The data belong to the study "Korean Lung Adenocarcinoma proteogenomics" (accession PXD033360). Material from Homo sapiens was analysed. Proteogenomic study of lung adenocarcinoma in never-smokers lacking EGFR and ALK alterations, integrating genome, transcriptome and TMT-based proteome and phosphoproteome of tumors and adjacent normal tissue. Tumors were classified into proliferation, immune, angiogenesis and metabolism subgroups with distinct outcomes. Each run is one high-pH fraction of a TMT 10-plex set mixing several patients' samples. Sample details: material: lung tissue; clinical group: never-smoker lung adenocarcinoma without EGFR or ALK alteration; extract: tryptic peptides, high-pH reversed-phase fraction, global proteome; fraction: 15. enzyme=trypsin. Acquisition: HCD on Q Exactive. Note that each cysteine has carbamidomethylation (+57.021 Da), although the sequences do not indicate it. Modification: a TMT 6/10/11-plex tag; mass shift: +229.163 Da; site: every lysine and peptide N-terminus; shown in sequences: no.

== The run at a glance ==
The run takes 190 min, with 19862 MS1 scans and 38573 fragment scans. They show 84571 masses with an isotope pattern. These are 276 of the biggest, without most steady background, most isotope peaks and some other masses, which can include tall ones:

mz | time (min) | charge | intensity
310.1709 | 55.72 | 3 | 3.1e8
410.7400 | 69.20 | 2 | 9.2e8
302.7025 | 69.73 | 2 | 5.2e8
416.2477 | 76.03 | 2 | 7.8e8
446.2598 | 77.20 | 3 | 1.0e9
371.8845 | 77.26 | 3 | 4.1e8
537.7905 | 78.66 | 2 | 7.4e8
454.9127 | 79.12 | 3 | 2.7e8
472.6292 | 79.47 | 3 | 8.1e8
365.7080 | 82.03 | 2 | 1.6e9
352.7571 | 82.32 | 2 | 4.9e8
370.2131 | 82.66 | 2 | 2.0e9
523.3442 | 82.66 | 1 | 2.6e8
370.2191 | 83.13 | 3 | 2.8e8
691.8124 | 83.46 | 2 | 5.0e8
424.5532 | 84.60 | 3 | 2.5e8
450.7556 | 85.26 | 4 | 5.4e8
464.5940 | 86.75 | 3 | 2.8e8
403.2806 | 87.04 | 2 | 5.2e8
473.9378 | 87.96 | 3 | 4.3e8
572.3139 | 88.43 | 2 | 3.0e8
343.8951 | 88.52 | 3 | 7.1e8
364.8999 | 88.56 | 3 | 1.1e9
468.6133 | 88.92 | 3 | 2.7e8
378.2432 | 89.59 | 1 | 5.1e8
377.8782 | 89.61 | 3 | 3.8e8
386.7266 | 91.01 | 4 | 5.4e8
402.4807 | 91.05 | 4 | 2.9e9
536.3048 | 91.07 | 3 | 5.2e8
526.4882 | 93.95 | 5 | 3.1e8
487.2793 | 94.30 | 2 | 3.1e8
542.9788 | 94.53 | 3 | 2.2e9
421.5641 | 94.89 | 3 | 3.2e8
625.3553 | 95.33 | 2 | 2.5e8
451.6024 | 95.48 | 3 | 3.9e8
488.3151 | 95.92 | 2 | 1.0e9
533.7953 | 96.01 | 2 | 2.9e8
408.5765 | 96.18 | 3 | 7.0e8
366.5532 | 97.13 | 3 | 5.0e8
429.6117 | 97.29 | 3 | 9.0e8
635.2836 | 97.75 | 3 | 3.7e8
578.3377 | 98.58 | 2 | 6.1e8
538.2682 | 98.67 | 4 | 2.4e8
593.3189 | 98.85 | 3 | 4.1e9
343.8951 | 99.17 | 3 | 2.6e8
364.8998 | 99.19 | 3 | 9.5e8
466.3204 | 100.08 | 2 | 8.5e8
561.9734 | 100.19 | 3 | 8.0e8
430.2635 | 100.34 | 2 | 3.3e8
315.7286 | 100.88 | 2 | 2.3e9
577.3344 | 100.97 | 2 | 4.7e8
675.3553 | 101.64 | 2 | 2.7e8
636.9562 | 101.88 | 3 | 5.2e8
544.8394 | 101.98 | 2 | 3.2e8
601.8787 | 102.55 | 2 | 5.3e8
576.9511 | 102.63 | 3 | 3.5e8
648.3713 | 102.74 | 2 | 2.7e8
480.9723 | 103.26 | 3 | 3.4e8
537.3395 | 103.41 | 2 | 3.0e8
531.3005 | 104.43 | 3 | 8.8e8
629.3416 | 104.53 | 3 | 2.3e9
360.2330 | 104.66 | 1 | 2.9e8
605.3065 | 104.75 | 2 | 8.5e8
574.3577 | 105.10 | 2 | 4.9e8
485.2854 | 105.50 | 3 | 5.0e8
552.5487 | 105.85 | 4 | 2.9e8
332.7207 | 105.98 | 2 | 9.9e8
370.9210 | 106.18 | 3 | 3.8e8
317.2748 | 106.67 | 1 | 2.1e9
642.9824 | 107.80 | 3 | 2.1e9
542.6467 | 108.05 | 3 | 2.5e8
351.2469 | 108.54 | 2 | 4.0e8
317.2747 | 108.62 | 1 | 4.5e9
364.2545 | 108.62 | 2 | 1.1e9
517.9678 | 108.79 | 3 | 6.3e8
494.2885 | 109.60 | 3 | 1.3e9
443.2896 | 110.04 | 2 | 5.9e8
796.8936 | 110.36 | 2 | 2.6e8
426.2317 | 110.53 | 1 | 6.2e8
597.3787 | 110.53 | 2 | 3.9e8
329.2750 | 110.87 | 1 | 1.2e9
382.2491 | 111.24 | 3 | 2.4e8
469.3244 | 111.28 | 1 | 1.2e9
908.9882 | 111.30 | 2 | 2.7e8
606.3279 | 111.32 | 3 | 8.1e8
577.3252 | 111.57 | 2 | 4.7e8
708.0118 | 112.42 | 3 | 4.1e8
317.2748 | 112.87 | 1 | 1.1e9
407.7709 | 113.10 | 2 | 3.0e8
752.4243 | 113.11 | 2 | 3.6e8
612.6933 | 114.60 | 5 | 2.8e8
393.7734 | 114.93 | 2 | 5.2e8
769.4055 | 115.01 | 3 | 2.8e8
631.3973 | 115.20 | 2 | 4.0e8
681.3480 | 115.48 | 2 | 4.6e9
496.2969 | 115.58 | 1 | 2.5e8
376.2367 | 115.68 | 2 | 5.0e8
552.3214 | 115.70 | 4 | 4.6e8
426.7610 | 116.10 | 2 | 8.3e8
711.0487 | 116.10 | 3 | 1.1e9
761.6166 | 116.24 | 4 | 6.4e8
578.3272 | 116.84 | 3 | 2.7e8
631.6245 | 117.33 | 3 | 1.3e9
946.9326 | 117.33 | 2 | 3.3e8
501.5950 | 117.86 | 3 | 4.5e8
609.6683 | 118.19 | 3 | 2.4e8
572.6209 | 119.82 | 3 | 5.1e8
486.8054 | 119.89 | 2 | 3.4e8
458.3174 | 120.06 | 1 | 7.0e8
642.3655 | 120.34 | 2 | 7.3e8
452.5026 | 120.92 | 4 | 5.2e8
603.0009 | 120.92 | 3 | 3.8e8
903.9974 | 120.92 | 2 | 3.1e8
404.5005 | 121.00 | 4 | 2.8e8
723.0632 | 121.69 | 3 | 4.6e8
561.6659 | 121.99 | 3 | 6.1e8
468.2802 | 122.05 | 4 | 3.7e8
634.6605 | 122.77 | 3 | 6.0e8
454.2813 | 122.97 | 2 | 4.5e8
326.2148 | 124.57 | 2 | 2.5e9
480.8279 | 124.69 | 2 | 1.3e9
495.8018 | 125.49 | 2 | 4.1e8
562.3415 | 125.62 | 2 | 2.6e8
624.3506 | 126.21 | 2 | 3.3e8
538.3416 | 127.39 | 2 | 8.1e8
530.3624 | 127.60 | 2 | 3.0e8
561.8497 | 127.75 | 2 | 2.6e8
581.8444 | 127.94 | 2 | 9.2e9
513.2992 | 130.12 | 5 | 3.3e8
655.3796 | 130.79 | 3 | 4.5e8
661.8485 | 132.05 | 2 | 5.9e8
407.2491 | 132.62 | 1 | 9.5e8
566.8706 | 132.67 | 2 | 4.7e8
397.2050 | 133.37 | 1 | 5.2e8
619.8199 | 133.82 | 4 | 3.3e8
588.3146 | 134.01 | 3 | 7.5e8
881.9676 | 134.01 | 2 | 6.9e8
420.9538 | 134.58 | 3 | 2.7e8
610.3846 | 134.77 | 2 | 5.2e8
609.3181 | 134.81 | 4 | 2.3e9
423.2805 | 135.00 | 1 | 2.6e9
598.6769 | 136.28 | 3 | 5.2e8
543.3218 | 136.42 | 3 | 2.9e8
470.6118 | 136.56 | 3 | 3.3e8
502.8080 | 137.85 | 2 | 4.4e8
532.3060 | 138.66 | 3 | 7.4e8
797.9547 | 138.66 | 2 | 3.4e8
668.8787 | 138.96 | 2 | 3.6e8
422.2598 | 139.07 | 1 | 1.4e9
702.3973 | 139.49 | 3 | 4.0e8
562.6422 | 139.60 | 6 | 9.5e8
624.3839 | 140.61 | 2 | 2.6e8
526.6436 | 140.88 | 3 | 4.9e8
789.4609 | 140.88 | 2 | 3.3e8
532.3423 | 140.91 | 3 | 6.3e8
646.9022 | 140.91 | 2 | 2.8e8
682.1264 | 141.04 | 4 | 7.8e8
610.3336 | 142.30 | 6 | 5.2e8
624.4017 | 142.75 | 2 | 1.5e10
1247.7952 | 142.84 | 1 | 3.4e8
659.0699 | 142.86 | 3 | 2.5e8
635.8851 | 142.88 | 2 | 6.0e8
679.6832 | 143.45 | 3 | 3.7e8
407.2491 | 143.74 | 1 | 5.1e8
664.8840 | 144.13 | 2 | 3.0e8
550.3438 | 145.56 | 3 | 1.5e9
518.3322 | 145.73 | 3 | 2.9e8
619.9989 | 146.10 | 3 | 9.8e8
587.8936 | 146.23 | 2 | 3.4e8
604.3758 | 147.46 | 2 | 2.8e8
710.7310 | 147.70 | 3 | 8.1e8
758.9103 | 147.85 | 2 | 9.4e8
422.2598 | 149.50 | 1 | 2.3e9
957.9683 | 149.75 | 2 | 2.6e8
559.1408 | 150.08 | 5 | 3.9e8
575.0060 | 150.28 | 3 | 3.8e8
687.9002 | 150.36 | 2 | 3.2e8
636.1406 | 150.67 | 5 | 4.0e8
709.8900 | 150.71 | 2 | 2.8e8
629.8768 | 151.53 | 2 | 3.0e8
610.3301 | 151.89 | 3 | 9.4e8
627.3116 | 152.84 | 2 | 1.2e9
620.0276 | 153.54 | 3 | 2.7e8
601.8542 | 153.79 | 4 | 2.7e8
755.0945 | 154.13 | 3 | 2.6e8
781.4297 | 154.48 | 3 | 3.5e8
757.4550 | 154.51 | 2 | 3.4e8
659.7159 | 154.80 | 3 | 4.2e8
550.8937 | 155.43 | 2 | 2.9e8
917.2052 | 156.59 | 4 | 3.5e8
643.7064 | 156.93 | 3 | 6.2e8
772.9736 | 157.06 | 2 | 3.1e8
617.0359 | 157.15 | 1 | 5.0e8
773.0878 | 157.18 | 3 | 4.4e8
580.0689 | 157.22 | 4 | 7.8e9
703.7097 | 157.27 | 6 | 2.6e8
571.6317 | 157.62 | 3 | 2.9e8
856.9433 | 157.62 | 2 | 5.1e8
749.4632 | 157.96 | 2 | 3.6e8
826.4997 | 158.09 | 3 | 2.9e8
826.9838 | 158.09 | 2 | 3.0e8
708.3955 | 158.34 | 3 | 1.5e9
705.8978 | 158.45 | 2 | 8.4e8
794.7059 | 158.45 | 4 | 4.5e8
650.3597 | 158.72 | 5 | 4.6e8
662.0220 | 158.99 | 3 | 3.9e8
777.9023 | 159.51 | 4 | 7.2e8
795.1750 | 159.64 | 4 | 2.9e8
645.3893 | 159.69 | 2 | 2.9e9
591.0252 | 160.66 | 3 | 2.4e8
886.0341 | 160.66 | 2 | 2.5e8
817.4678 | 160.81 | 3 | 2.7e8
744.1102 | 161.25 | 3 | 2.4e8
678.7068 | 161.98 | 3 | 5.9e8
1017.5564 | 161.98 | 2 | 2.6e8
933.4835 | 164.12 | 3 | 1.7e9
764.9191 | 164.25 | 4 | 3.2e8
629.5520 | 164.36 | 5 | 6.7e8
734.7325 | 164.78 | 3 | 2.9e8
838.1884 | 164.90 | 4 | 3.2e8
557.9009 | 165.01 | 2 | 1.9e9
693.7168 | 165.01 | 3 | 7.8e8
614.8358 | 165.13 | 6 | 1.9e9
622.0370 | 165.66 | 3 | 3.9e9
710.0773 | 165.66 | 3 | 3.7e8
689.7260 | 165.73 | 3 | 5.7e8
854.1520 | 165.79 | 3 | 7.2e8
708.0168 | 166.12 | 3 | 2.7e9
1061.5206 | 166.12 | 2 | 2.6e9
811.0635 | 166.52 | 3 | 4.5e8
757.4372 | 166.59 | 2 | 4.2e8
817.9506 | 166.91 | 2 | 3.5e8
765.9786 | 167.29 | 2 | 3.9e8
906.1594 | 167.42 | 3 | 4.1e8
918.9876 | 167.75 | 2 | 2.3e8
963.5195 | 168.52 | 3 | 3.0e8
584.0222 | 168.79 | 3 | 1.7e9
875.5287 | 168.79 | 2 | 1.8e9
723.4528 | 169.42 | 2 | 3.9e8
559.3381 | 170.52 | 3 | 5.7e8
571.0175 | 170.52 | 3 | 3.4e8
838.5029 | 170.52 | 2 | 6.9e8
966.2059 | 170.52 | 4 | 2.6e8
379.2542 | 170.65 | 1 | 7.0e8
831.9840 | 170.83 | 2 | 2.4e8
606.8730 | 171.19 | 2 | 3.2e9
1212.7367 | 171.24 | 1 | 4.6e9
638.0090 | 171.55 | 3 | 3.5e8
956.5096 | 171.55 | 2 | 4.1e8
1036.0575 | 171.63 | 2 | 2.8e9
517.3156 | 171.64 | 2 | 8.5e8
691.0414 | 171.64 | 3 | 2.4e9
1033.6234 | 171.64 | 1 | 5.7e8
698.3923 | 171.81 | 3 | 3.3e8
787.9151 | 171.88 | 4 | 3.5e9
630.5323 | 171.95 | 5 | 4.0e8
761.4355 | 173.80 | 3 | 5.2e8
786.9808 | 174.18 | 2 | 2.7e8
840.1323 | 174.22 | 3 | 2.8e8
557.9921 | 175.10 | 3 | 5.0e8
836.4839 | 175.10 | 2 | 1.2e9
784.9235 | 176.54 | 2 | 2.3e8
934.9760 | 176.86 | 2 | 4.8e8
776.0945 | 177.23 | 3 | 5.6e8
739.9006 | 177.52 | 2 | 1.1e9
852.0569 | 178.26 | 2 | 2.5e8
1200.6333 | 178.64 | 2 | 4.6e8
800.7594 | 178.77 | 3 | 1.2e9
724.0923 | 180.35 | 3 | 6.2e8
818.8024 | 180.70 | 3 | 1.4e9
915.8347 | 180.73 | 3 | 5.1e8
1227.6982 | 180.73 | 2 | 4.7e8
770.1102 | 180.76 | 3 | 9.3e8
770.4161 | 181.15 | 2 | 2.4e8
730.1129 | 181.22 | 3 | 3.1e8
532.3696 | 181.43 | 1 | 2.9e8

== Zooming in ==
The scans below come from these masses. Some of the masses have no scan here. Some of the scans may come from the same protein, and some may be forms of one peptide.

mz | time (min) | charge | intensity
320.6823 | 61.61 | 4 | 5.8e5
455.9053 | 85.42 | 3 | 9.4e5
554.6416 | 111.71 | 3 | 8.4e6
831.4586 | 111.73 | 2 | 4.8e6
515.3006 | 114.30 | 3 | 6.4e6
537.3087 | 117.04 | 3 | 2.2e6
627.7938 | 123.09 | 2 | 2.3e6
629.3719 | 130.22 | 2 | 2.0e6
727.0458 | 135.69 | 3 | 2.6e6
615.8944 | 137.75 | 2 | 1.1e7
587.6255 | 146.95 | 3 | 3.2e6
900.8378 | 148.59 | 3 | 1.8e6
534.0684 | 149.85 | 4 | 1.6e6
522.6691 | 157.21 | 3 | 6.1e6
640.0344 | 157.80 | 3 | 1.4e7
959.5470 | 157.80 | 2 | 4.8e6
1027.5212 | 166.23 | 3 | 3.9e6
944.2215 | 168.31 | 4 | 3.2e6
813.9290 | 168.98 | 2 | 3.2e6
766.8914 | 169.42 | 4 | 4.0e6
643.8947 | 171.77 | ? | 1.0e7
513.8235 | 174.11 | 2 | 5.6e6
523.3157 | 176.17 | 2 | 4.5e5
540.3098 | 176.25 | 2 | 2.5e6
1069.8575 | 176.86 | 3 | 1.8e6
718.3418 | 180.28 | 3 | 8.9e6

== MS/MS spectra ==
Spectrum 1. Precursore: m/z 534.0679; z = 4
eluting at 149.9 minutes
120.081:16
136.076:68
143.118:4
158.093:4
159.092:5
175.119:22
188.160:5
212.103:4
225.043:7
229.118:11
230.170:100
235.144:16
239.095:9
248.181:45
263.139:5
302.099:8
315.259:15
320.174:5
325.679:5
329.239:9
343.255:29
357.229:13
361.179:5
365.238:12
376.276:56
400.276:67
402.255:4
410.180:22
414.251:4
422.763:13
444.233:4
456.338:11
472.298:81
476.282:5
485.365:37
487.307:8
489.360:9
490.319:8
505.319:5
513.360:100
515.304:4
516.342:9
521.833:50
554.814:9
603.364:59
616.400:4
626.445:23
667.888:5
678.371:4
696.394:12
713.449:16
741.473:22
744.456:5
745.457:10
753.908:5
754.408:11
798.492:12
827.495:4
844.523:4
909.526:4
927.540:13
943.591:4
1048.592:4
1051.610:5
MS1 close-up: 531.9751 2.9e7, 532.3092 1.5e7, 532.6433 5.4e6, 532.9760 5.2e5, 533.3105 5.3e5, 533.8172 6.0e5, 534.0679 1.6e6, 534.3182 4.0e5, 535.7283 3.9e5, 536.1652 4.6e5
First choice: IGIIDGEYVVNPTRK at M+1 (confidence 0.99)
Peak annotations:
- Y immonium, 136.076
- int. NP, 212.103
- int. ID, 229.118
- tag ion, 230.170
- int. YV-CO, 235.144
- int. YV, 263.139
- int. DGE, 302.099
- a1, 315.259
- b1, 343.255
- y4-NH3^2, 357.229
- y1, 376.276
- b2, 400.276
- y5-NH3^2, 414.251
- y5^2, 422.763
- y6^2, 472.298
- a3, 485.365
- b3, 513.360
- y7^2, 521.833
- y8^2, 603.364
- y3-NH3, 616.400
- b4, 626.445
- y9^2, 667.888
- y10^2, 696.394
- y4-NH3, 713.449
- b5, 741.473
- y11^2, 753.908
- y11^2+i, 754.408
- b6, 798.492
- y5-NH3, 827.495
- y5, 844.523
- b7-H2O, 909.526
- b7, 927.540
- y6, 943.591

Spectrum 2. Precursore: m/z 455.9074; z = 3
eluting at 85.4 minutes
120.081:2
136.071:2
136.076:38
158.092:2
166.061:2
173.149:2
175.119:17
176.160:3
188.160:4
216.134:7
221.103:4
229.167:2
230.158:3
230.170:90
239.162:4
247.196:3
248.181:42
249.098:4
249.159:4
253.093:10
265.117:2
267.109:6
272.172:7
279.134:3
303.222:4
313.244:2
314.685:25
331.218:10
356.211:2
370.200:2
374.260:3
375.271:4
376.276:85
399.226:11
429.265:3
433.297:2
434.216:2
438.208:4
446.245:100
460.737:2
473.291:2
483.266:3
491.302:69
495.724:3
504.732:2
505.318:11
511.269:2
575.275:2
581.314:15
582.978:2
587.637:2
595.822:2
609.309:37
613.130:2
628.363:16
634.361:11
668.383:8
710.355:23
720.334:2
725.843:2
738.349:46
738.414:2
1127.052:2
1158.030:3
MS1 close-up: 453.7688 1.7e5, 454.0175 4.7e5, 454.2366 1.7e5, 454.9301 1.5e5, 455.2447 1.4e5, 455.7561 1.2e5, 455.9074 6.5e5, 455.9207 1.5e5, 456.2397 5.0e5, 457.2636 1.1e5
First choice: TDYEHDK (confidence 0.99)
Peak annotations:
- Y immonium, 136.076
- tag ion, 230.170
- int. EH-H2O, 249.098
- int. HD, 253.093
- int. EH, 267.109
- a1, 303.222
- y3^2, 314.685
- b1, 331.218
- y4-H2O^2, 370.200
- y1, 376.276
- b5^2, 438.208
- b2, 446.245
- y5^2, 460.737
- y2-H2O, 473.291
- y2, 491.302
- b6^2, 495.724
- a3, 581.314
- b3, 609.309
- y3, 628.363
- a4, 710.355
- b4-H2O, 720.334
- b4, 738.349

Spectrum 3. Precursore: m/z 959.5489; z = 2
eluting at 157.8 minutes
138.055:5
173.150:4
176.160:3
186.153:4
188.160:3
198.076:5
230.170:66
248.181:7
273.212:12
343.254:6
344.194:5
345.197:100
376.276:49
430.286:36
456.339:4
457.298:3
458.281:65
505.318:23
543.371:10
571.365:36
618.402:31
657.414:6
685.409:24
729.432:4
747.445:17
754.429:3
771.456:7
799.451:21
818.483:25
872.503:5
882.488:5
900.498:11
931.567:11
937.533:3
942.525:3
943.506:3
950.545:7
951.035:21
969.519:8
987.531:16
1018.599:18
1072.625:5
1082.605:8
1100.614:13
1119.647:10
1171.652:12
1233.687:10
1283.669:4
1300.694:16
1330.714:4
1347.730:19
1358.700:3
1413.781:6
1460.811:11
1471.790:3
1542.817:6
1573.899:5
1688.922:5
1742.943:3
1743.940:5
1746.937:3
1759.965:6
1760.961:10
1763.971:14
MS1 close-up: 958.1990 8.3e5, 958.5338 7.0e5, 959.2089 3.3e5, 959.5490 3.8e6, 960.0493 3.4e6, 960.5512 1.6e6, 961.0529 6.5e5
First choice: DIINNTSLAELEK (confidence 0.99)
Peak annotations:
- tag ion, 230.170
- b1, 345.197
- y1, 376.276
- a2, 430.286
- b2, 458.281
- y2, 505.318
- a3, 543.371
- b3, 571.365
- y3, 618.402
- a4, 657.414
- b4, 685.409
- y4-H2O, 729.432
- y4, 747.445
- a5, 771.456
- b5, 799.451
- y5, 818.483
- a6, 872.503
- b6-H2O, 882.488
- b6, 900.498
- y6, 931.567
- p-H2O^2, 950.545
- p-NH3^2, 951.035
- b7-H2O, 969.519
- b7, 987.531
- y7, 1018.599
- a8, 1072.625
- b8-H2O, 1082.605
- b8, 1100.614
- y8, 1119.647
- b9, 1171.652
- y9, 1233.687
- b10-NH3, 1283.669
- b10, 1300.694
- y10-NH3, 1330.714
- y10, 1347.730
- b11, 1413.781
- y11, 1460.811
- b12, 1542.817
- y12, 1573.899

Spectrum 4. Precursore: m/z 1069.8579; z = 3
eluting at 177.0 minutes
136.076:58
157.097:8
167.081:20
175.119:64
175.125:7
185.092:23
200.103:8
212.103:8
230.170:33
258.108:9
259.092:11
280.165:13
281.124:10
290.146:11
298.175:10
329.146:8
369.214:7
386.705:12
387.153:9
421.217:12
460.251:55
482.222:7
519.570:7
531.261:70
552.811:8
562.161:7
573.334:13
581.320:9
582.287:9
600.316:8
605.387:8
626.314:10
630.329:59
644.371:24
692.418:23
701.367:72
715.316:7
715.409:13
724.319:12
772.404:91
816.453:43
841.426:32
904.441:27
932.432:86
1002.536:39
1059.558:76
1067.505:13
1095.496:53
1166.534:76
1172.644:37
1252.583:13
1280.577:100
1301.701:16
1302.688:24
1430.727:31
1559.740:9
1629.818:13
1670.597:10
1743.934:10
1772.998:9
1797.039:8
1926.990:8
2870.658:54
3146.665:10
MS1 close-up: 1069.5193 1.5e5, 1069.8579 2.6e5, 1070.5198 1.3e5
First choice: EGDVAACYANPSLAQEELGWTAALGLDR at M+1 (confidence 0.99)
Peak annotations:
- Y immonium, 136.076
- int. PS-CO, 157.097
- int. PS-H2O, 167.081
- y1, 175.119
- int. PS, 185.092
- int. AQ, 200.103
- int. NP, 212.103
- tag ion, 230.170
- int. QE, 258.108
- int. EE, 259.092
- int. PSL-H2O, 280.165
- y2, 290.146
- int. PSL, 298.175
- int. AQE, 329.146
- int. PSLA, 369.214
- int. QEE, 387.153
- y4, 460.251
- b3, 531.261
- y5, 573.334
- int. PSLAQE, 626.314
- b4, 630.329
- y6, 644.371
- b5, 701.367
- y7, 715.409
- b6, 772.404
- y8, 816.453
- a7, 904.441
- b7, 932.432
- y9, 1002.536
- y10, 1059.558
- a8, 1067.505
- b8, 1095.496
- b9, 1166.534
- y11, 1172.644
- a10, 1252.583
- b10, 1280.577
- y13, 1430.727
- b13-H2O, 1559.740
- y15, 1629.818
- y18, 1926.990

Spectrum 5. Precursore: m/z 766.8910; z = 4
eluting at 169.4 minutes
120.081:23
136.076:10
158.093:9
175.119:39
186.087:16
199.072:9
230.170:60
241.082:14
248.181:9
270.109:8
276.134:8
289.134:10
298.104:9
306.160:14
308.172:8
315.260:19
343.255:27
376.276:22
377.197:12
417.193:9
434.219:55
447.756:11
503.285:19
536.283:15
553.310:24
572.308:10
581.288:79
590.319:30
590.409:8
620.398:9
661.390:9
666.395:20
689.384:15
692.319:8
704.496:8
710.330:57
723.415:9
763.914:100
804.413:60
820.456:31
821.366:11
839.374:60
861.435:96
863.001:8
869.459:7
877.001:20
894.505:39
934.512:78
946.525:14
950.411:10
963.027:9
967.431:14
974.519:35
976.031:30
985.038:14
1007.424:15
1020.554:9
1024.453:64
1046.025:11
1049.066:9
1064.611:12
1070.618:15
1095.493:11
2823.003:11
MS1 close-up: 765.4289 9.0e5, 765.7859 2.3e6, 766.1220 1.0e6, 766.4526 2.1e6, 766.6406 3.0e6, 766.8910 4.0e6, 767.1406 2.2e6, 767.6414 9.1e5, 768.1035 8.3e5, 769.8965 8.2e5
First choice: ICSVDGIPARLDILDTAGQEEFGAMR at M+1 (confidence 0.99)
Peak annotations:
- F immonium, 120.081
- y1-NH3, 158.093
- y1, 175.119
- int. GQ, 186.087
- tag ion, 230.170
- int. FGA, 276.134
- y2-NH3, 289.134
- y2, 306.160
- a1, 315.260
- b1, 343.255
- y3, 377.197
- y4-NH3, 417.193
- y4, 434.219
- b2, 503.285
- int. PARLD, 553.310
- b3-H2O, 572.308
- y5, 581.288
- b3, 590.319
- a4, 661.390
- int. PARLDI, 666.395
- b4, 689.384
- y6-H2O, 692.319
- y6, 710.330
- b12^2, 763.914
- b5, 804.413
- b13^2, 820.456
- y7-H2O, 821.366
- y7, 839.374
- b6, 861.435
- b14^2, 877.001
- b15^2, 934.512
- a7, 946.525
- y8-NH3, 950.411
- y8, 967.431
- b7, 974.519
- b16-H2O^2, 976.031
- b16^2, 985.038
- y9-NH3, 1007.424
- b17^2, 1020.554
- y9, 1024.453
- b18^2, 1049.066
- y10, 1095.493

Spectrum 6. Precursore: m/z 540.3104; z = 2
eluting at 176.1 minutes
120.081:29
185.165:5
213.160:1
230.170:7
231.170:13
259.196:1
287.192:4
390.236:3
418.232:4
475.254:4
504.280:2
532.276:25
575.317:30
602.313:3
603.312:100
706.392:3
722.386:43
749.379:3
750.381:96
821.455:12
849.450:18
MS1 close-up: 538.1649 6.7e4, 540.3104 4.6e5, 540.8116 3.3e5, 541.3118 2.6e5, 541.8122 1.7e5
First choice: GMGGAFVLV (confidence 0.99)
Peak annotations:
- F immonium, 120.081
- y2-H2O, 213.160
- tag ion, 230.170
- y2, 231.170
- a1, 259.196
- b1, 287.192
- a2, 390.236
- b2, 418.232
- b3, 475.254
- a4, 504.280
- b4, 532.276
- a5, 575.317
- b5, 603.312
- a6, 722.386
- b6, 750.381
- a7, 821.455
- b7, 849.450

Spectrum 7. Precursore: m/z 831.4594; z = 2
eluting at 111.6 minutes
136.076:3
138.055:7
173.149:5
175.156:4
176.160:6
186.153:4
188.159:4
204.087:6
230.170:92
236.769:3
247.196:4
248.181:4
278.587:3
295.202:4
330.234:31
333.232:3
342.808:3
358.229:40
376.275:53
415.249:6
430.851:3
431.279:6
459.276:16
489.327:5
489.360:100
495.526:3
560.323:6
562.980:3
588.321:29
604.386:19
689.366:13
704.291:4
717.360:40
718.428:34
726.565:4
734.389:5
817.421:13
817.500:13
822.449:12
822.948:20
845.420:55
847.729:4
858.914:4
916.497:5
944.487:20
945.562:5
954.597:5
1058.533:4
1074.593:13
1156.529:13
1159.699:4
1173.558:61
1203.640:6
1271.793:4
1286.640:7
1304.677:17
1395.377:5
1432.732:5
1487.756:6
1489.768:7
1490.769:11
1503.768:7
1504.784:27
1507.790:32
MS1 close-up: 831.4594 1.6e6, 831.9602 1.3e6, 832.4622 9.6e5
First choice: QTEEQVNDLK (confidence 0.99)
Peak annotations:
- tag ion, 230.170
- a1, 330.234
- b1, 358.229
- y1, 376.275
- a2, 431.279
- b2, 459.276
- y2, 489.360
- a3, 560.323
- b3, 588.321
- y3, 604.386
- a4, 689.366
- b4, 717.360
- y4, 718.428
- a5, 817.421
- y5, 817.500
- p-H2O^2, 822.449
- p-NH3^2, 822.948
- b5, 845.420
- a6, 916.497
- b6, 944.487
- y6, 945.562
- b7, 1058.533
- y7, 1074.593
- b8-NH3, 1156.529
- b8, 1173.558
- y8, 1203.640
- b9, 1286.640
- y9, 1304.677

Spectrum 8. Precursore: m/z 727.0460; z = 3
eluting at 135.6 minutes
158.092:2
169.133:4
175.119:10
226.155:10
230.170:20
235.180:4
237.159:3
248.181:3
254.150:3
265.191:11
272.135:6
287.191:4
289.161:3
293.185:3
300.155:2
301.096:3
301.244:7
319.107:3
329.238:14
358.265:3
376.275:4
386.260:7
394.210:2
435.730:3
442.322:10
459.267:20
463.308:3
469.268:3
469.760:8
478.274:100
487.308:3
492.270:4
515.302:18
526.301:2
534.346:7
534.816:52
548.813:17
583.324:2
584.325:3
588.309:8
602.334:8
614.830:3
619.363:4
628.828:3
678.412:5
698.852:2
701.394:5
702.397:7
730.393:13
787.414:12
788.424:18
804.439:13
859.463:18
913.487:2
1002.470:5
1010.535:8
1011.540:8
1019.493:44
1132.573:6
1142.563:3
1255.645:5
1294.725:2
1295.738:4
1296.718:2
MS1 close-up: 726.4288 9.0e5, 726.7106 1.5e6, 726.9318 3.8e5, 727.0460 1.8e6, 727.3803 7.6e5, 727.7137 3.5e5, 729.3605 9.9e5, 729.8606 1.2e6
First choice: GVESQGM(ox)LLCASIEGINR (confidence 0.90)
Peak annotations:
- y1-NH3, 158.092
- y1, 175.119
- tag ion, 230.170
- y2-NH3, 272.135
- b1, 287.191
- y2, 289.161
- int. IEG, 300.155
- int. CAS-H2O, 301.096
- int. CAS, 319.107
- a2, 358.265
- b2, 386.260
- y4, 459.267
- a3, 487.308
- b3, 515.302
- b4-H2O, 584.325
- y5, 588.309
- b4, 602.334
- y6, 701.394
- a5, 702.397
- b5, 730.393
- b6, 787.414
- y7, 788.424
- y8, 859.463
- y9-NH3, 1002.470
- y9, 1019.493
- y10, 1132.573

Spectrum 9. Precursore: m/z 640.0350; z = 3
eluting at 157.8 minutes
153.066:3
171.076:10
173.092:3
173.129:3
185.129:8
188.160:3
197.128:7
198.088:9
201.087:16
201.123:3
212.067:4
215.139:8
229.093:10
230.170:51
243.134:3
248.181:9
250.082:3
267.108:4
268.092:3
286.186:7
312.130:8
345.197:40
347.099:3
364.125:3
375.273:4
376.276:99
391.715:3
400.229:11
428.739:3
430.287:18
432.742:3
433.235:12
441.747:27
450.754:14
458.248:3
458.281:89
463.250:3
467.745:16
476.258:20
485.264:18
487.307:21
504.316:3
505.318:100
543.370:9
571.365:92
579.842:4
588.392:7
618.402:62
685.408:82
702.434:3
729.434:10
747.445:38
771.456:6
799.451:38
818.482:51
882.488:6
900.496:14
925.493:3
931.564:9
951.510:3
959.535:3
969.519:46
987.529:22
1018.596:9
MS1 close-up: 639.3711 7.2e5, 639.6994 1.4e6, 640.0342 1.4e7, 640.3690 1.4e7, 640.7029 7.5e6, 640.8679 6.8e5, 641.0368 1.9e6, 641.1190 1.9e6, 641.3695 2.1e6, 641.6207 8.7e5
Same neutral mass as scan 3, at another charge and at about the same time. Recurring here: that scan's b7, y1, y2, y3, y4, y5, y6 and y7.
First choice: DIINNTSLAELEK (confidence 0.99)
Peak annotations:
- int. AE-CO, 173.092
- int. SL-CO, 173.129
- int. LA, 185.129
- int. AE, 201.087
- int. SL, 201.123
- int. EL-CO, 215.139
- int. NN, 229.093
- tag ion, 230.170
- int. EL, 243.134
- b1, 345.197
- y1, 376.276
- a2, 430.287
- b2, 458.281
- y2-H2O, 487.307
- y2, 505.318
- a3, 543.370
- b3, 571.365
- y3, 618.402
- b4, 685.408
- y4-H2O, 729.434
- y4, 747.445
- a5, 771.456
- b5, 799.451
- y5, 818.482
- b6-H2O, 882.488
- b6, 900.496
- y6, 931.564
- a7, 959.535
- b7-H2O, 969.519
- b7, 987.529
- y7, 1018.596

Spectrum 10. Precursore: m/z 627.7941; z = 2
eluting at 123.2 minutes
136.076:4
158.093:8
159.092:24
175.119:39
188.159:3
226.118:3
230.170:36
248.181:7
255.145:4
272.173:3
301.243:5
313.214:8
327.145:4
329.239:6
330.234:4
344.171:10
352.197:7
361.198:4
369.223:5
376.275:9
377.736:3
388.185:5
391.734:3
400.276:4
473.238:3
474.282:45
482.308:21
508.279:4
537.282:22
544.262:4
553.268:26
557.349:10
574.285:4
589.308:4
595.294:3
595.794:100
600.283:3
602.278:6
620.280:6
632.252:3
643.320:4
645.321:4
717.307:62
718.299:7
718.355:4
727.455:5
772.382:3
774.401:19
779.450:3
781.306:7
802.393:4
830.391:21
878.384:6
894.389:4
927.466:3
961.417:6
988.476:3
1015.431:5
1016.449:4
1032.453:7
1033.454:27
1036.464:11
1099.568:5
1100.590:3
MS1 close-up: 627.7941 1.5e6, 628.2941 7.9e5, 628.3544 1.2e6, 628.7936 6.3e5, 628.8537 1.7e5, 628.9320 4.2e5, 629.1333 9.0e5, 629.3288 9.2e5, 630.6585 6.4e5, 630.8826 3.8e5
First choice: M(ox)CEDLWR (confidence 0.99)
Peak annotations:
- y1-NH3, 158.093
- W immonium, 159.092
- y1, 175.119
- tag ion, 230.170
- y2-NH3, 344.171
- y2, 361.198
- b2-CH4SO, 473.238
- y3, 474.282
- y4, 589.308
- p-CH4SO^2, 595.794
- b3-CH4SO, 602.278
- b4-CH4SO, 717.307
- y5, 718.355
- b4, 781.306
- b5-CH4SO, 830.391
- y6, 878.384
- b5, 894.389

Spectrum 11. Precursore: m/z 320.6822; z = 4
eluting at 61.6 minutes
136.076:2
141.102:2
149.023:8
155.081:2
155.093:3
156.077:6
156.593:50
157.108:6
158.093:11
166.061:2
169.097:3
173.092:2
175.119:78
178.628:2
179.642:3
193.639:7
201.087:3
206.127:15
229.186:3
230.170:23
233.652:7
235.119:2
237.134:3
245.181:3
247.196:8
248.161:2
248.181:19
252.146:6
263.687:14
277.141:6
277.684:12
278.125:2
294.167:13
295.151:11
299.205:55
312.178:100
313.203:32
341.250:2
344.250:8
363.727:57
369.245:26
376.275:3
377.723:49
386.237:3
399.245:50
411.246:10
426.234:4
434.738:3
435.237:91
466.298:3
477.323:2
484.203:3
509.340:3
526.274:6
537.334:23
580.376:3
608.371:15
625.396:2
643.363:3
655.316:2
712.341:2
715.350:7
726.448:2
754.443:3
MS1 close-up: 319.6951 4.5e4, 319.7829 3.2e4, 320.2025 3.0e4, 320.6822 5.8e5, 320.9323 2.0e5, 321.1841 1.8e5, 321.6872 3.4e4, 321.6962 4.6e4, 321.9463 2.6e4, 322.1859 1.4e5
First choice: RPAAEDVHR (confidence 0.99)
Peak annotations:
- int. PA-CO, 141.102
- y2^2, 156.593
- y1-H2O, 157.108
- y1-NH3, 158.093
- int. PA, 169.097
- int. AE-CO, 173.092
- y1, 175.119
- b1^2, 193.639
- int. AE, 201.087
- y3^2, 206.127
- tag ion, 230.170
- b2-NH3^2, 233.652
- int. VH, 237.134
- b3^2, 277.684
- y2-H2O, 294.167
- y2-NH3, 295.151
- y2, 312.178
- b4^2, 313.203
- b5^2, 377.723
- y3, 411.246
- b6-H2O^2, 426.234
- b6^2, 435.237
- b2-NH3, 466.298
- int. PAAED, 484.203
- y4, 526.274
- b3-NH3, 537.334
- b4-NH3, 608.371
- b4, 625.396
- y5, 655.316
- a5, 726.448
- b5, 754.443

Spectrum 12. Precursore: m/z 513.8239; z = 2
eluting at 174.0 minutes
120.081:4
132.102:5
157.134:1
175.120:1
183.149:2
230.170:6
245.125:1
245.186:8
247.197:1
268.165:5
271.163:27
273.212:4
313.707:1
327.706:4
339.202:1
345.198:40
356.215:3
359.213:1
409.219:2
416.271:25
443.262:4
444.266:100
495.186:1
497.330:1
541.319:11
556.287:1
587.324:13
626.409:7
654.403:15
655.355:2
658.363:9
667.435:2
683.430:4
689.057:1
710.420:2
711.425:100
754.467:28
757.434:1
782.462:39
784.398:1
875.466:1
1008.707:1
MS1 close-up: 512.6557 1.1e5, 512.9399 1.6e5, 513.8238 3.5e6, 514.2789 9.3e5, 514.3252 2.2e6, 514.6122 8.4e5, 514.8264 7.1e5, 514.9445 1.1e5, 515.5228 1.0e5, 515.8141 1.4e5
First choice: DVPIGAII (confidence 0.99)
Peak annotations:
- y1, 132.102
- tag ion, 230.170
- y2, 245.186
- int. PIG, 268.165
- int. PIGA, 339.202
- b1, 345.198
- a2, 416.271
- b2, 444.266
- b3, 541.319
- a4, 626.409
- b4, 654.403
- a5, 683.430
- b5, 711.425
- a6, 754.467
- b6, 782.462

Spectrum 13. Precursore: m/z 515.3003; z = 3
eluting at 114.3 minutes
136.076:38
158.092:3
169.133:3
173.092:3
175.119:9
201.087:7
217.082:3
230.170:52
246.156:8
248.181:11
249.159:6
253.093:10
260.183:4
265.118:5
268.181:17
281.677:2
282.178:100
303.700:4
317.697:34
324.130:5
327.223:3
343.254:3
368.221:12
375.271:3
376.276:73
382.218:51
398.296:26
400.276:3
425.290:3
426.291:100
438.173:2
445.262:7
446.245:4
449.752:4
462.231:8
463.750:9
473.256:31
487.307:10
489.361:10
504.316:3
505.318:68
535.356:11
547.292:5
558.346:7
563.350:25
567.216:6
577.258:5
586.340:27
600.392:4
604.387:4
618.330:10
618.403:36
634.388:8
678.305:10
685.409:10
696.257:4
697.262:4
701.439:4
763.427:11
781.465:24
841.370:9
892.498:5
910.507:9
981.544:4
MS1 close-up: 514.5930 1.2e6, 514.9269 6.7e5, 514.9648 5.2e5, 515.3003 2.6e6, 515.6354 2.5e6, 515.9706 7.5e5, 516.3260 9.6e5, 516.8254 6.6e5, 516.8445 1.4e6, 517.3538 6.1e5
First choice: PVHAEYLEK (confidence 0.99)
Peak annotations:
- Y immonium, 136.076
- int. AE-CO, 173.092
- int. AE, 201.087
- tag ion, 230.170
- b3^2, 282.178
- b4^2, 317.697
- b1, 327.223
- y1, 376.276
- b5^2, 382.218
- a2, 398.296
- b2, 426.291
- b6^2, 463.750
- y2-H2O, 487.307
- y2, 505.318
- a3, 535.356
- b3, 563.350
- y3-H2O, 600.392
- y3, 618.403
- b4, 634.388
- b5, 763.427
- y4, 781.465
- y5-H2O, 892.498
- y5, 910.507
- y6, 981.544

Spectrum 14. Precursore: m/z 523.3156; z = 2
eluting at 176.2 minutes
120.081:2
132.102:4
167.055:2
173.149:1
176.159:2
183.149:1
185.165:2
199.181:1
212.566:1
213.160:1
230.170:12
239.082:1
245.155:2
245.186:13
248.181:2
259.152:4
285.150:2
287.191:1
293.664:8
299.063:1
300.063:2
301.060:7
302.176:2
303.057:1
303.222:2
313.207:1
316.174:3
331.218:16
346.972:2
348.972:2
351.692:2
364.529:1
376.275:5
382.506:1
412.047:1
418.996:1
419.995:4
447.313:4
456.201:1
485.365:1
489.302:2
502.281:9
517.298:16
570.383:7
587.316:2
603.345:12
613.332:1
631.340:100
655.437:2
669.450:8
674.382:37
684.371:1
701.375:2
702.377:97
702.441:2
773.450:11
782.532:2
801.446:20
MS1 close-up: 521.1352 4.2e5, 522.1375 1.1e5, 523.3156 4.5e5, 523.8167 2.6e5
First choice: TWNAVLL (confidence 0.99)
Peak annotations:
- y1, 132.102
- int. VL-CO, 185.165
- int. VL, 213.160
- tag ion, 230.170
- y2, 245.186
- a1, 303.222
- b1, 331.218
- a2, 489.302
- b2, 517.298
- a3, 603.345
- b3-H2O, 613.332
- b3, 631.340
- a4, 674.382
- b4-H2O, 684.371
- b4, 702.377
- a5, 773.450
- b5, 801.446

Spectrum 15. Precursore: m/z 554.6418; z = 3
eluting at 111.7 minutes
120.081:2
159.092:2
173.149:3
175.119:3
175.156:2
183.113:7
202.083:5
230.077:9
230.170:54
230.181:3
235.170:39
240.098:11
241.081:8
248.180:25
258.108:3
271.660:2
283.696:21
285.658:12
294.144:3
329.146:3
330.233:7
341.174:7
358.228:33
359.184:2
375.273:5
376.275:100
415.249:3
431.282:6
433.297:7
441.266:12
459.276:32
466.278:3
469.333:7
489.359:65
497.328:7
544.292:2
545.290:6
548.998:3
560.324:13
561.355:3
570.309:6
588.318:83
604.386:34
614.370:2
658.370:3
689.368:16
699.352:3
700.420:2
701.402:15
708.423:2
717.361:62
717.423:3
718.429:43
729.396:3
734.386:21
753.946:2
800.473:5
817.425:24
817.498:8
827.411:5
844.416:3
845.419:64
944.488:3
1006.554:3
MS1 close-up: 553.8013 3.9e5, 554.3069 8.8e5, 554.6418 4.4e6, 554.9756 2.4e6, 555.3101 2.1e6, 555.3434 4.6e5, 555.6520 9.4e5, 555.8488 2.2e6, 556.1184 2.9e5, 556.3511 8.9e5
The same neutral mass as scan 7, in a different charge state and at about the same time. Recurring here: scan 7's b4, b5, b6, y1, y2, y3, y4 and y5.
First choice: QTEEQVNDLK (confidence 0.99)
Peak annotations:
- int. ND-CO, 202.083
- int. ND, 230.077
- tag ion, 230.170
- int. EQ-H2O, 240.098
- int. EQ, 258.108
- int. VND, 329.146
- a1, 330.233
- b1, 358.228
- y1, 376.275
- a2, 431.282
- b2-H2O, 441.266
- b2, 459.276
- y2, 489.359
- a3, 560.324
- b3-H2O, 570.309
- b3, 588.318
- y3, 604.386
- a4, 689.368
- b4-H2O, 699.352
- y4-H2O, 700.420
- y4-NH3, 701.402
- b4, 717.361
- y4, 718.429
- y5-NH3, 800.473
- a5, 817.425
- y5, 817.498
- b5-H2O, 827.411
- b5, 845.419
- b6, 944.488

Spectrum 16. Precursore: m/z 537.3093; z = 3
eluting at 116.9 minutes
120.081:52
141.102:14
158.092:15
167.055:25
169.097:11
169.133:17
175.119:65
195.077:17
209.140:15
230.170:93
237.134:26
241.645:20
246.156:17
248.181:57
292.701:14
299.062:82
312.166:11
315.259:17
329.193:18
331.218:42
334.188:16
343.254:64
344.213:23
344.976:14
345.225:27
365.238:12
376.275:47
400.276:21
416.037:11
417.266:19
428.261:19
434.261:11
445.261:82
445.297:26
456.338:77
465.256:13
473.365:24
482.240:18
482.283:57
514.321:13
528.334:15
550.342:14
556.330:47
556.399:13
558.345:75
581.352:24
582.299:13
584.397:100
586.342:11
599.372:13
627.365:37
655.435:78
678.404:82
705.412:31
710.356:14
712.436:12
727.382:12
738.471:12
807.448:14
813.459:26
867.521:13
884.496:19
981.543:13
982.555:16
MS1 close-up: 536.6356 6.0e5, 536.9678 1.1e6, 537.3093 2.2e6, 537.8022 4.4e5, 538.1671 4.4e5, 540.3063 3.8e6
First choice: no peptide assigned

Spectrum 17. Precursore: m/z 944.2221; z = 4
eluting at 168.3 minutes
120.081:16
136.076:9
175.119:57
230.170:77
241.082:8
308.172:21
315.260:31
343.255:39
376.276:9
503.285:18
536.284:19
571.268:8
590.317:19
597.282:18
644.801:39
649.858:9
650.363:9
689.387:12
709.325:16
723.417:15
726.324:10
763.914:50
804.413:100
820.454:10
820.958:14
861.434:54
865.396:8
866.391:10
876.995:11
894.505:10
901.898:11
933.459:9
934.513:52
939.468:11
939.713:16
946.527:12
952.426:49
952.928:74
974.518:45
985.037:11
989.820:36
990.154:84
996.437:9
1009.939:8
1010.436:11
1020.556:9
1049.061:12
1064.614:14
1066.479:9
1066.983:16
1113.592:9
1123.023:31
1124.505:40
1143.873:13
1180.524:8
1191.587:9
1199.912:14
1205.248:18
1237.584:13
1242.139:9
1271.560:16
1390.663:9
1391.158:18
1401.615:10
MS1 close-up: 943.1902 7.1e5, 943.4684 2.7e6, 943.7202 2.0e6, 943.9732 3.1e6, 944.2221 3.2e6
First choice: ICSVDGIPARLDILDTAGQEEFGAMREQYMR at M+3 (confidence 0.99)
Peak annotations:
- F immonium, 120.081
- Y immonium, 136.076
- y1, 175.119
- tag ion, 230.170
- a1, 315.260
- b1, 343.255
- b2, 503.285
- y9^2, 571.268
- b3, 590.317
- y4, 597.282
- y10^2, 644.801
- b10^2, 649.858
- b10^2+i, 650.363
- b4, 689.387
- y11^2, 709.325
- y5, 726.324
- b12^2, 763.914
- b5, 804.413
- b13^2, 820.454
- b13^2+i, 820.958
- b6, 861.434
- y6-NH3, 865.396
- y14^2, 866.391
- b14^2, 876.995
- y15^2, 901.898
- b15^2, 934.513
- a7, 946.527
- y16^2, 952.426
- y16^2+i, 952.928
- b7, 974.518
- b16^2, 985.037
- y26^3, 989.820
- y26^3+i, 990.154
- y7-NH3, 996.437
- y17^2, 1009.939
- y17^2+i, 1010.436
- b17^2, 1020.556
- b18^2, 1049.061
- y18^2, 1066.479
- y18^2+i, 1066.983
- y19^2, 1123.023
- y9-NH3, 1124.505
- b21^2, 1242.139
- y10-NH3, 1271.560
- y24-NH3^2, 1390.663
- y24-NH3^2+i, 1391.158

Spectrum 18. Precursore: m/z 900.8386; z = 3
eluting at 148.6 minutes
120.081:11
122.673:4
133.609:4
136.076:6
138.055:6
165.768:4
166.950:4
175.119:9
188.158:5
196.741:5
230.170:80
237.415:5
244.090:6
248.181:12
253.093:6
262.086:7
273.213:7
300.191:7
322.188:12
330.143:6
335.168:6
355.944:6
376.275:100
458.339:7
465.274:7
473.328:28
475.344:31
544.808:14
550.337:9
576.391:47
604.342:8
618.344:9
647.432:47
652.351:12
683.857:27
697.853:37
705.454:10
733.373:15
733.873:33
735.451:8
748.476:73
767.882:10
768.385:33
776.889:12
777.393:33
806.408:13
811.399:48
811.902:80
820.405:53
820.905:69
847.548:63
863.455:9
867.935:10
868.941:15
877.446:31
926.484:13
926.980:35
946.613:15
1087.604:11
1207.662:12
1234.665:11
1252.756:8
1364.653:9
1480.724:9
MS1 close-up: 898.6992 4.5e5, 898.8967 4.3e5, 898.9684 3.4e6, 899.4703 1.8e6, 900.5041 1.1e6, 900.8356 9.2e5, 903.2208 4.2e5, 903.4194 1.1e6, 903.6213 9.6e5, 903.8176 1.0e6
First choice: RTGTLQSNFCASSLVVTATVK at M+2 (confidence 0.99)
Peak annotations:
- F immonium, 120.081
- tag ion, 230.170
- int. SLV, 300.191
- int. QSN, 330.143
- y1, 376.275
- y2, 475.344
- y3, 576.391
- y4, 647.432
- b10^2, 697.853
- b11^2, 733.373
- b11^2+i, 733.873
- y5, 748.476
- b12-H2O^2, 767.882
- b12-H2O^2+i, 768.385
- b12^2, 776.889
- b12^2+i, 777.393
- b13-H2O^2, 811.399
- b13-H2O^2+i, 811.902
- b13^2, 820.405
- b13^2+i, 820.905
- y6, 847.548
- b14-H2O^2, 867.935
- b15^2, 926.484
- b15^2+i, 926.980
- y7, 946.613
- b8, 1087.604
- b9, 1234.665

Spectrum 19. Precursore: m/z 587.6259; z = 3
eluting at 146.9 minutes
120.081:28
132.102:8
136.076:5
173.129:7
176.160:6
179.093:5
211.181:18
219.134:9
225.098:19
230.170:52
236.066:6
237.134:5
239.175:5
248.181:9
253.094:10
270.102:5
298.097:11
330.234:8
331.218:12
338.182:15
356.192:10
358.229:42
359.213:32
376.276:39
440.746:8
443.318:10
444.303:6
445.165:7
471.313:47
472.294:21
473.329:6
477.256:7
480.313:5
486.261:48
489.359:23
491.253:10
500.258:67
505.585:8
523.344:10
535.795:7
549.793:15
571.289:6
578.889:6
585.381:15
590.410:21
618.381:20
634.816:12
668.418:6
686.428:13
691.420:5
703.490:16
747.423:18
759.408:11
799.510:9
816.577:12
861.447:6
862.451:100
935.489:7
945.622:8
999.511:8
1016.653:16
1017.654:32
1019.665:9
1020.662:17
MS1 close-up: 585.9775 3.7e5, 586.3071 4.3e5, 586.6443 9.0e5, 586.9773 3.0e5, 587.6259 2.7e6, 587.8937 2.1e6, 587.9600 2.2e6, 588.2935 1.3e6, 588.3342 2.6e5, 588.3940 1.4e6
First choice: QIFEDHVFCHSL (confidence 0.99)
Peak annotations:
- F immonium, 120.081
- y1, 132.102
- y2, 219.134
- int. HS, 225.098
- tag ion, 230.170
- int. HV, 237.134
- int. DH, 253.094
- int. CH-CO, 270.102
- int. CH, 298.097
- a1, 330.234
- y3-H2O, 338.182
- y3, 356.192
- b1, 358.229
- a2, 443.318
- int. FCH, 445.165
- b2, 471.313
- b6-H2O^2, 491.253
- b6^2, 500.258
- b7^2, 549.793
- b3, 618.381
- b4, 747.423
- b5, 862.451
- b6, 999.511

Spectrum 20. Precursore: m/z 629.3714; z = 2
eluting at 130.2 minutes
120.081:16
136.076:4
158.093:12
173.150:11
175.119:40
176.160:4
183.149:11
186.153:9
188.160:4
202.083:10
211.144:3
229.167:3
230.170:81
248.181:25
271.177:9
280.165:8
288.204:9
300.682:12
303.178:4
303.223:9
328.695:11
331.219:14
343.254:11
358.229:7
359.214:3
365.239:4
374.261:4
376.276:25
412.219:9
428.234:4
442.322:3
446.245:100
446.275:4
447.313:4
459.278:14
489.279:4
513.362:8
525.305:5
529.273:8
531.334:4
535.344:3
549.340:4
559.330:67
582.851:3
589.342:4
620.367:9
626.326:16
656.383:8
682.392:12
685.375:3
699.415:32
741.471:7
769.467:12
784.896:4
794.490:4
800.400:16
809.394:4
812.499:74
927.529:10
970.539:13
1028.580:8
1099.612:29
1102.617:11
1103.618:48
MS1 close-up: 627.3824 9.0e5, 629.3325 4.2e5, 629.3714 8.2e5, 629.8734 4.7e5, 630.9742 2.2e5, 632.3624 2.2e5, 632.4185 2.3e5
First choice: TDIPISNIR (confidence 0.99)
Peak annotations:
- y1-NH3, 158.093
- y1, 175.119
- int. IP-CO, 183.149
- int. SN, 202.083
- int. IP, 211.144
- tag ion, 230.170
- y2-NH3, 271.177
- y2, 288.204
- a1, 303.223
- b1, 331.219
- int. PISN, 412.219
- b2-H2O, 428.234
- b2, 446.245
- y4, 489.279
- int. PISNI, 525.305
- a3, 531.334
- b3, 559.330
- p-H2O^2, 620.367
- b4, 656.383
- y6-NH3, 682.392
- y6, 699.415
- a5, 741.471
- b5, 769.467
- y7-H2O, 794.490
- y7, 812.499
- y8, 927.529
- b7, 970.539

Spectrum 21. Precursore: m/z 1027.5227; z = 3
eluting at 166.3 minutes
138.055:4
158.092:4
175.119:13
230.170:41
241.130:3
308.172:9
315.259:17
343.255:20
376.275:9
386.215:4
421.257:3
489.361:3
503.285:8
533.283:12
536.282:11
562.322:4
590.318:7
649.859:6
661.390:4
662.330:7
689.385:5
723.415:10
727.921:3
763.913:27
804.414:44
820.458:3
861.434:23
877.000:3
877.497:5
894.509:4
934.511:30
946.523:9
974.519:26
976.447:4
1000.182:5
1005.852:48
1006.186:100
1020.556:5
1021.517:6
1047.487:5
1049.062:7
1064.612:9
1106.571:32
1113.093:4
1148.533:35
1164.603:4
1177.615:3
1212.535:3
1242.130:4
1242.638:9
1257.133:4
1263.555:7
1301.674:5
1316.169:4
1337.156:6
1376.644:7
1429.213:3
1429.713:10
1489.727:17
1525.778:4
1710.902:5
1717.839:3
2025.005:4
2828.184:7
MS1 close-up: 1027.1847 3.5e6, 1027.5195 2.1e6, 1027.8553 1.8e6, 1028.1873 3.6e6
First choice: ICSVDGIPARLDILDTAGQEEFGAM(ox)R at M+1 (confidence 0.99)
Peak annotations:
- y1-NH3, 158.092
- y1, 175.119
- tag ion, 230.170
- a1, 315.259
- b1, 343.255
- y4-CH4SO, 386.215
- b2, 503.285
- y5-CH4SO, 533.283
- a3, 562.322
- b3, 590.318
- b10^2, 649.859
- a4, 661.390
- y6-CH4SO, 662.330
- b4, 689.385
- b12^2, 763.913
- b5, 804.414
- b13^2, 820.458
- b6, 861.434
- b14^2, 877.000
- b14^2+i, 877.497
- b15^2, 934.511
- a7, 946.523
- b7, 974.519
- y9-CH4SO, 976.447
- p-CH4SO^3, 1005.852
- p-CH4SO^3+i, 1006.186
- b17^2, 1020.556
- p-NH3^3, 1021.517
- y10-CH4SO, 1047.487
- b18^2, 1049.062
- b19^2, 1113.093
- y11-CH4SO, 1148.533
- b20^2, 1177.615
- y11, 1212.535
- b21^2, 1242.130
- b21^2+i, 1242.638
- y12-CH4SO, 1263.555
- y13-CH4SO, 1376.644
- y14-CH4SO, 1489.727
- y16-CH4SO, 1717.839

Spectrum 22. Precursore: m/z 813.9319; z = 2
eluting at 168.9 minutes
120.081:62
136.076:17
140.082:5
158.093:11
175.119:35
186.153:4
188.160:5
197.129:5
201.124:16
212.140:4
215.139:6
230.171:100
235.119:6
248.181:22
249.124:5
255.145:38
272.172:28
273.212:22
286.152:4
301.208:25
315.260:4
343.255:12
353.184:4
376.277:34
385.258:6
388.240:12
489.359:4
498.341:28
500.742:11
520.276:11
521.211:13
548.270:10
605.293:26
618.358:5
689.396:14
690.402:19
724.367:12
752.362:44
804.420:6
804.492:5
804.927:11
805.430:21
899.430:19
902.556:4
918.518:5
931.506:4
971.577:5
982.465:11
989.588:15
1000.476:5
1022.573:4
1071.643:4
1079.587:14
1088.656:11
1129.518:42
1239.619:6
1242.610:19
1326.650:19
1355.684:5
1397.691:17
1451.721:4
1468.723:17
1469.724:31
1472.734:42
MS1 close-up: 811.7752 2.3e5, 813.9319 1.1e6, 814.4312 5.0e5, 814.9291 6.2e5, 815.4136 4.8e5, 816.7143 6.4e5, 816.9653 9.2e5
First choice: ASCGFFTELLPR (confidence 0.99)
Peak annotations:
- F immonium, 120.081
- y1-NH3, 158.093
- y1, 175.119
- tag ion, 230.171
- int. FT, 249.124
- y2-NH3, 255.145
- y2, 272.172
- a1, 273.212
- b1, 301.208
- y3, 385.258
- b2, 388.240
- y4, 498.341
- a3, 520.276
- b3, 548.270
- b4, 605.293
- a5, 724.367
- b5, 752.362
- p-H2O^2, 804.927
- b6, 899.430
- b7-H2O, 982.465
- b7, 1000.476
- y8, 1022.573
- y9, 1079.587
- b8, 1129.518
- y10, 1239.619
- b9, 1242.610
- y11, 1326.650
- b10, 1355.684

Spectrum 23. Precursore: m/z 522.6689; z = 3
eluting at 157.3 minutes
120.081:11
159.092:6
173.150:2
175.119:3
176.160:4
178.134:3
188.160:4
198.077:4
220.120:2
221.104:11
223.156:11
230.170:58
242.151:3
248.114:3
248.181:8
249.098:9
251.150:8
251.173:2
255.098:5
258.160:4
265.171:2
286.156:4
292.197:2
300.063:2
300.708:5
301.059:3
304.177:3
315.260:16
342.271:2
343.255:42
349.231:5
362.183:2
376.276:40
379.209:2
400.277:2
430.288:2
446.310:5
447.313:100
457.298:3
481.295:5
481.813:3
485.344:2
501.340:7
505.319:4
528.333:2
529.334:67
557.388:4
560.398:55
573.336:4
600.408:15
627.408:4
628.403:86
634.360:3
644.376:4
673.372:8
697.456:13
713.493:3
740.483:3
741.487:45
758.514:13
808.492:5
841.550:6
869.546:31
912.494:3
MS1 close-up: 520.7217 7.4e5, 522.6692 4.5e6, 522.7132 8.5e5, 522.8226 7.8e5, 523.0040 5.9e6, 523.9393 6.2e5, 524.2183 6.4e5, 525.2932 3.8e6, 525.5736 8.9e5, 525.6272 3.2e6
First choice: IWVLQHLAK (confidence 0.99)
Peak annotations:
- W immonium, 159.092
- int. HL-CO, 223.156
- tag ion, 230.170
- int. LQ, 242.151
- int. HL, 251.150
- int. WV-CO, 258.160
- int. WV, 286.156
- a1, 315.260
- b1, 343.255
- y4^2, 349.231
- y1, 376.276
- int. LQH, 379.209
- y2-NH3, 430.288
- y2, 447.313
- a2, 501.340
- b2, 529.334
- y3, 560.398
- a3, 600.408
- b3, 628.403
- y4, 697.456
- a4, 713.493
- b4, 741.487
- y5-NH3, 808.492
- a5, 841.550
- b5, 869.546

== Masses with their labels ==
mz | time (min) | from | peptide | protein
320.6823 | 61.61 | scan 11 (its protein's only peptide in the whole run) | RPAAEDVHR | LMTK2 (rests on one peptide)
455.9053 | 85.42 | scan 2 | TDYEHDK | PNPT1
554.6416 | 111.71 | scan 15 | QTEEQVNDLK | TPR
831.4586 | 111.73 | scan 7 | QTEEQVNDLK | TPR
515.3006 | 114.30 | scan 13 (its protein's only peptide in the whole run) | PVHAEYLEK | NUDT4 (or a close relative) (rests on one peptide)
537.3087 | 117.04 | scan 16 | unlabelled | -
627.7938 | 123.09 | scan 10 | M(ox)CEDLWR | GALE
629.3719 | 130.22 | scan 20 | TDIPISNIR | DLAT
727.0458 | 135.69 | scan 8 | GVESQGM(ox)LLCASIEGINR | YARS1
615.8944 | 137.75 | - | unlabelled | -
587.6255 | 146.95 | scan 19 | QIFEDHVFCHSL | CALCOCO2
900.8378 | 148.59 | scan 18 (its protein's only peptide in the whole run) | RTGTLQSNFCASSLVVTATVK at M+2 | PCOLCE (rests on one peptide)
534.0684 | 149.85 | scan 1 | IGIIDGEYVVNPTRK at M+1 | PNPT1
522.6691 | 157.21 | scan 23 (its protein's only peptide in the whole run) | IWVLQHLAK | PTAR1 (rests on one peptide)
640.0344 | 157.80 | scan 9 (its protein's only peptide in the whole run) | DIINNTSLAELEK | PARN (rests on one peptide)
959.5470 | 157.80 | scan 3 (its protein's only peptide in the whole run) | DIINNTSLAELEK | PARN (rests on one peptide)
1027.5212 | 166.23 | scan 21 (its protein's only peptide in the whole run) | ICSVDGIPARLDILDTAGQEEFGAM(ox)R at M+1 | RRAS (rests on one peptide)
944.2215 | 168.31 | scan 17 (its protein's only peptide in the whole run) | ICSVDGIPARLDILDTAGQEEFGAMREQYMR at M+3 | RRAS (rests on one peptide)
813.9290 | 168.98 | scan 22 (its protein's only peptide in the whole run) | ASCGFFTELLPR | IPO13 (rests on one peptide)
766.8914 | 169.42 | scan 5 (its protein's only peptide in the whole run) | ICSVDGIPARLDILDTAGQEEFGAMR at M+1 | RRAS (rests on one peptide)
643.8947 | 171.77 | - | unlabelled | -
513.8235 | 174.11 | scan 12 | DVPIGAII | DLAT
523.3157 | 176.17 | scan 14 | TWNAVLL | GALE (or a close relative)
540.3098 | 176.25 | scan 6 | GMGGAFVLV | SLC25A5 (or a close relative)
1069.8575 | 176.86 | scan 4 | EGDVAACYANPSLAQEELGWTAALGLDR at M+1 | GALE
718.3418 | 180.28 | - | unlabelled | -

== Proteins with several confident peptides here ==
- Scans 1 and 2: 2 peptides of Polyribonucleotide nucleotidyltransferase 1, mitochondrial (PNPT1, Q8TCS8). These scans cover residues 193-207 and 300-306 of its 783 residues.
- Scans 4, 10 and 14: 3 peptides of UDP-glucose 4-epimerase (GALE, Q14376). These scans cover residues 177-183 and 301-335 of its 348 residues. 1 of the peptides could also come from a close relative.
- Scans 5, 17 and 21: 2 peptides of Ras-related protein R-Ras (RRAS, P10301). These scans cover residues 69-99 of its 218 residues.
- Scans 12 and 20: 2 peptides of Dihydrolipoyllysine-residue acetyltransferase component of pyruvate dehydrogenase complex, mitochondrial (DLAT, P10515). These scans cover residues 156-163 and 421-429 of its 647 residues.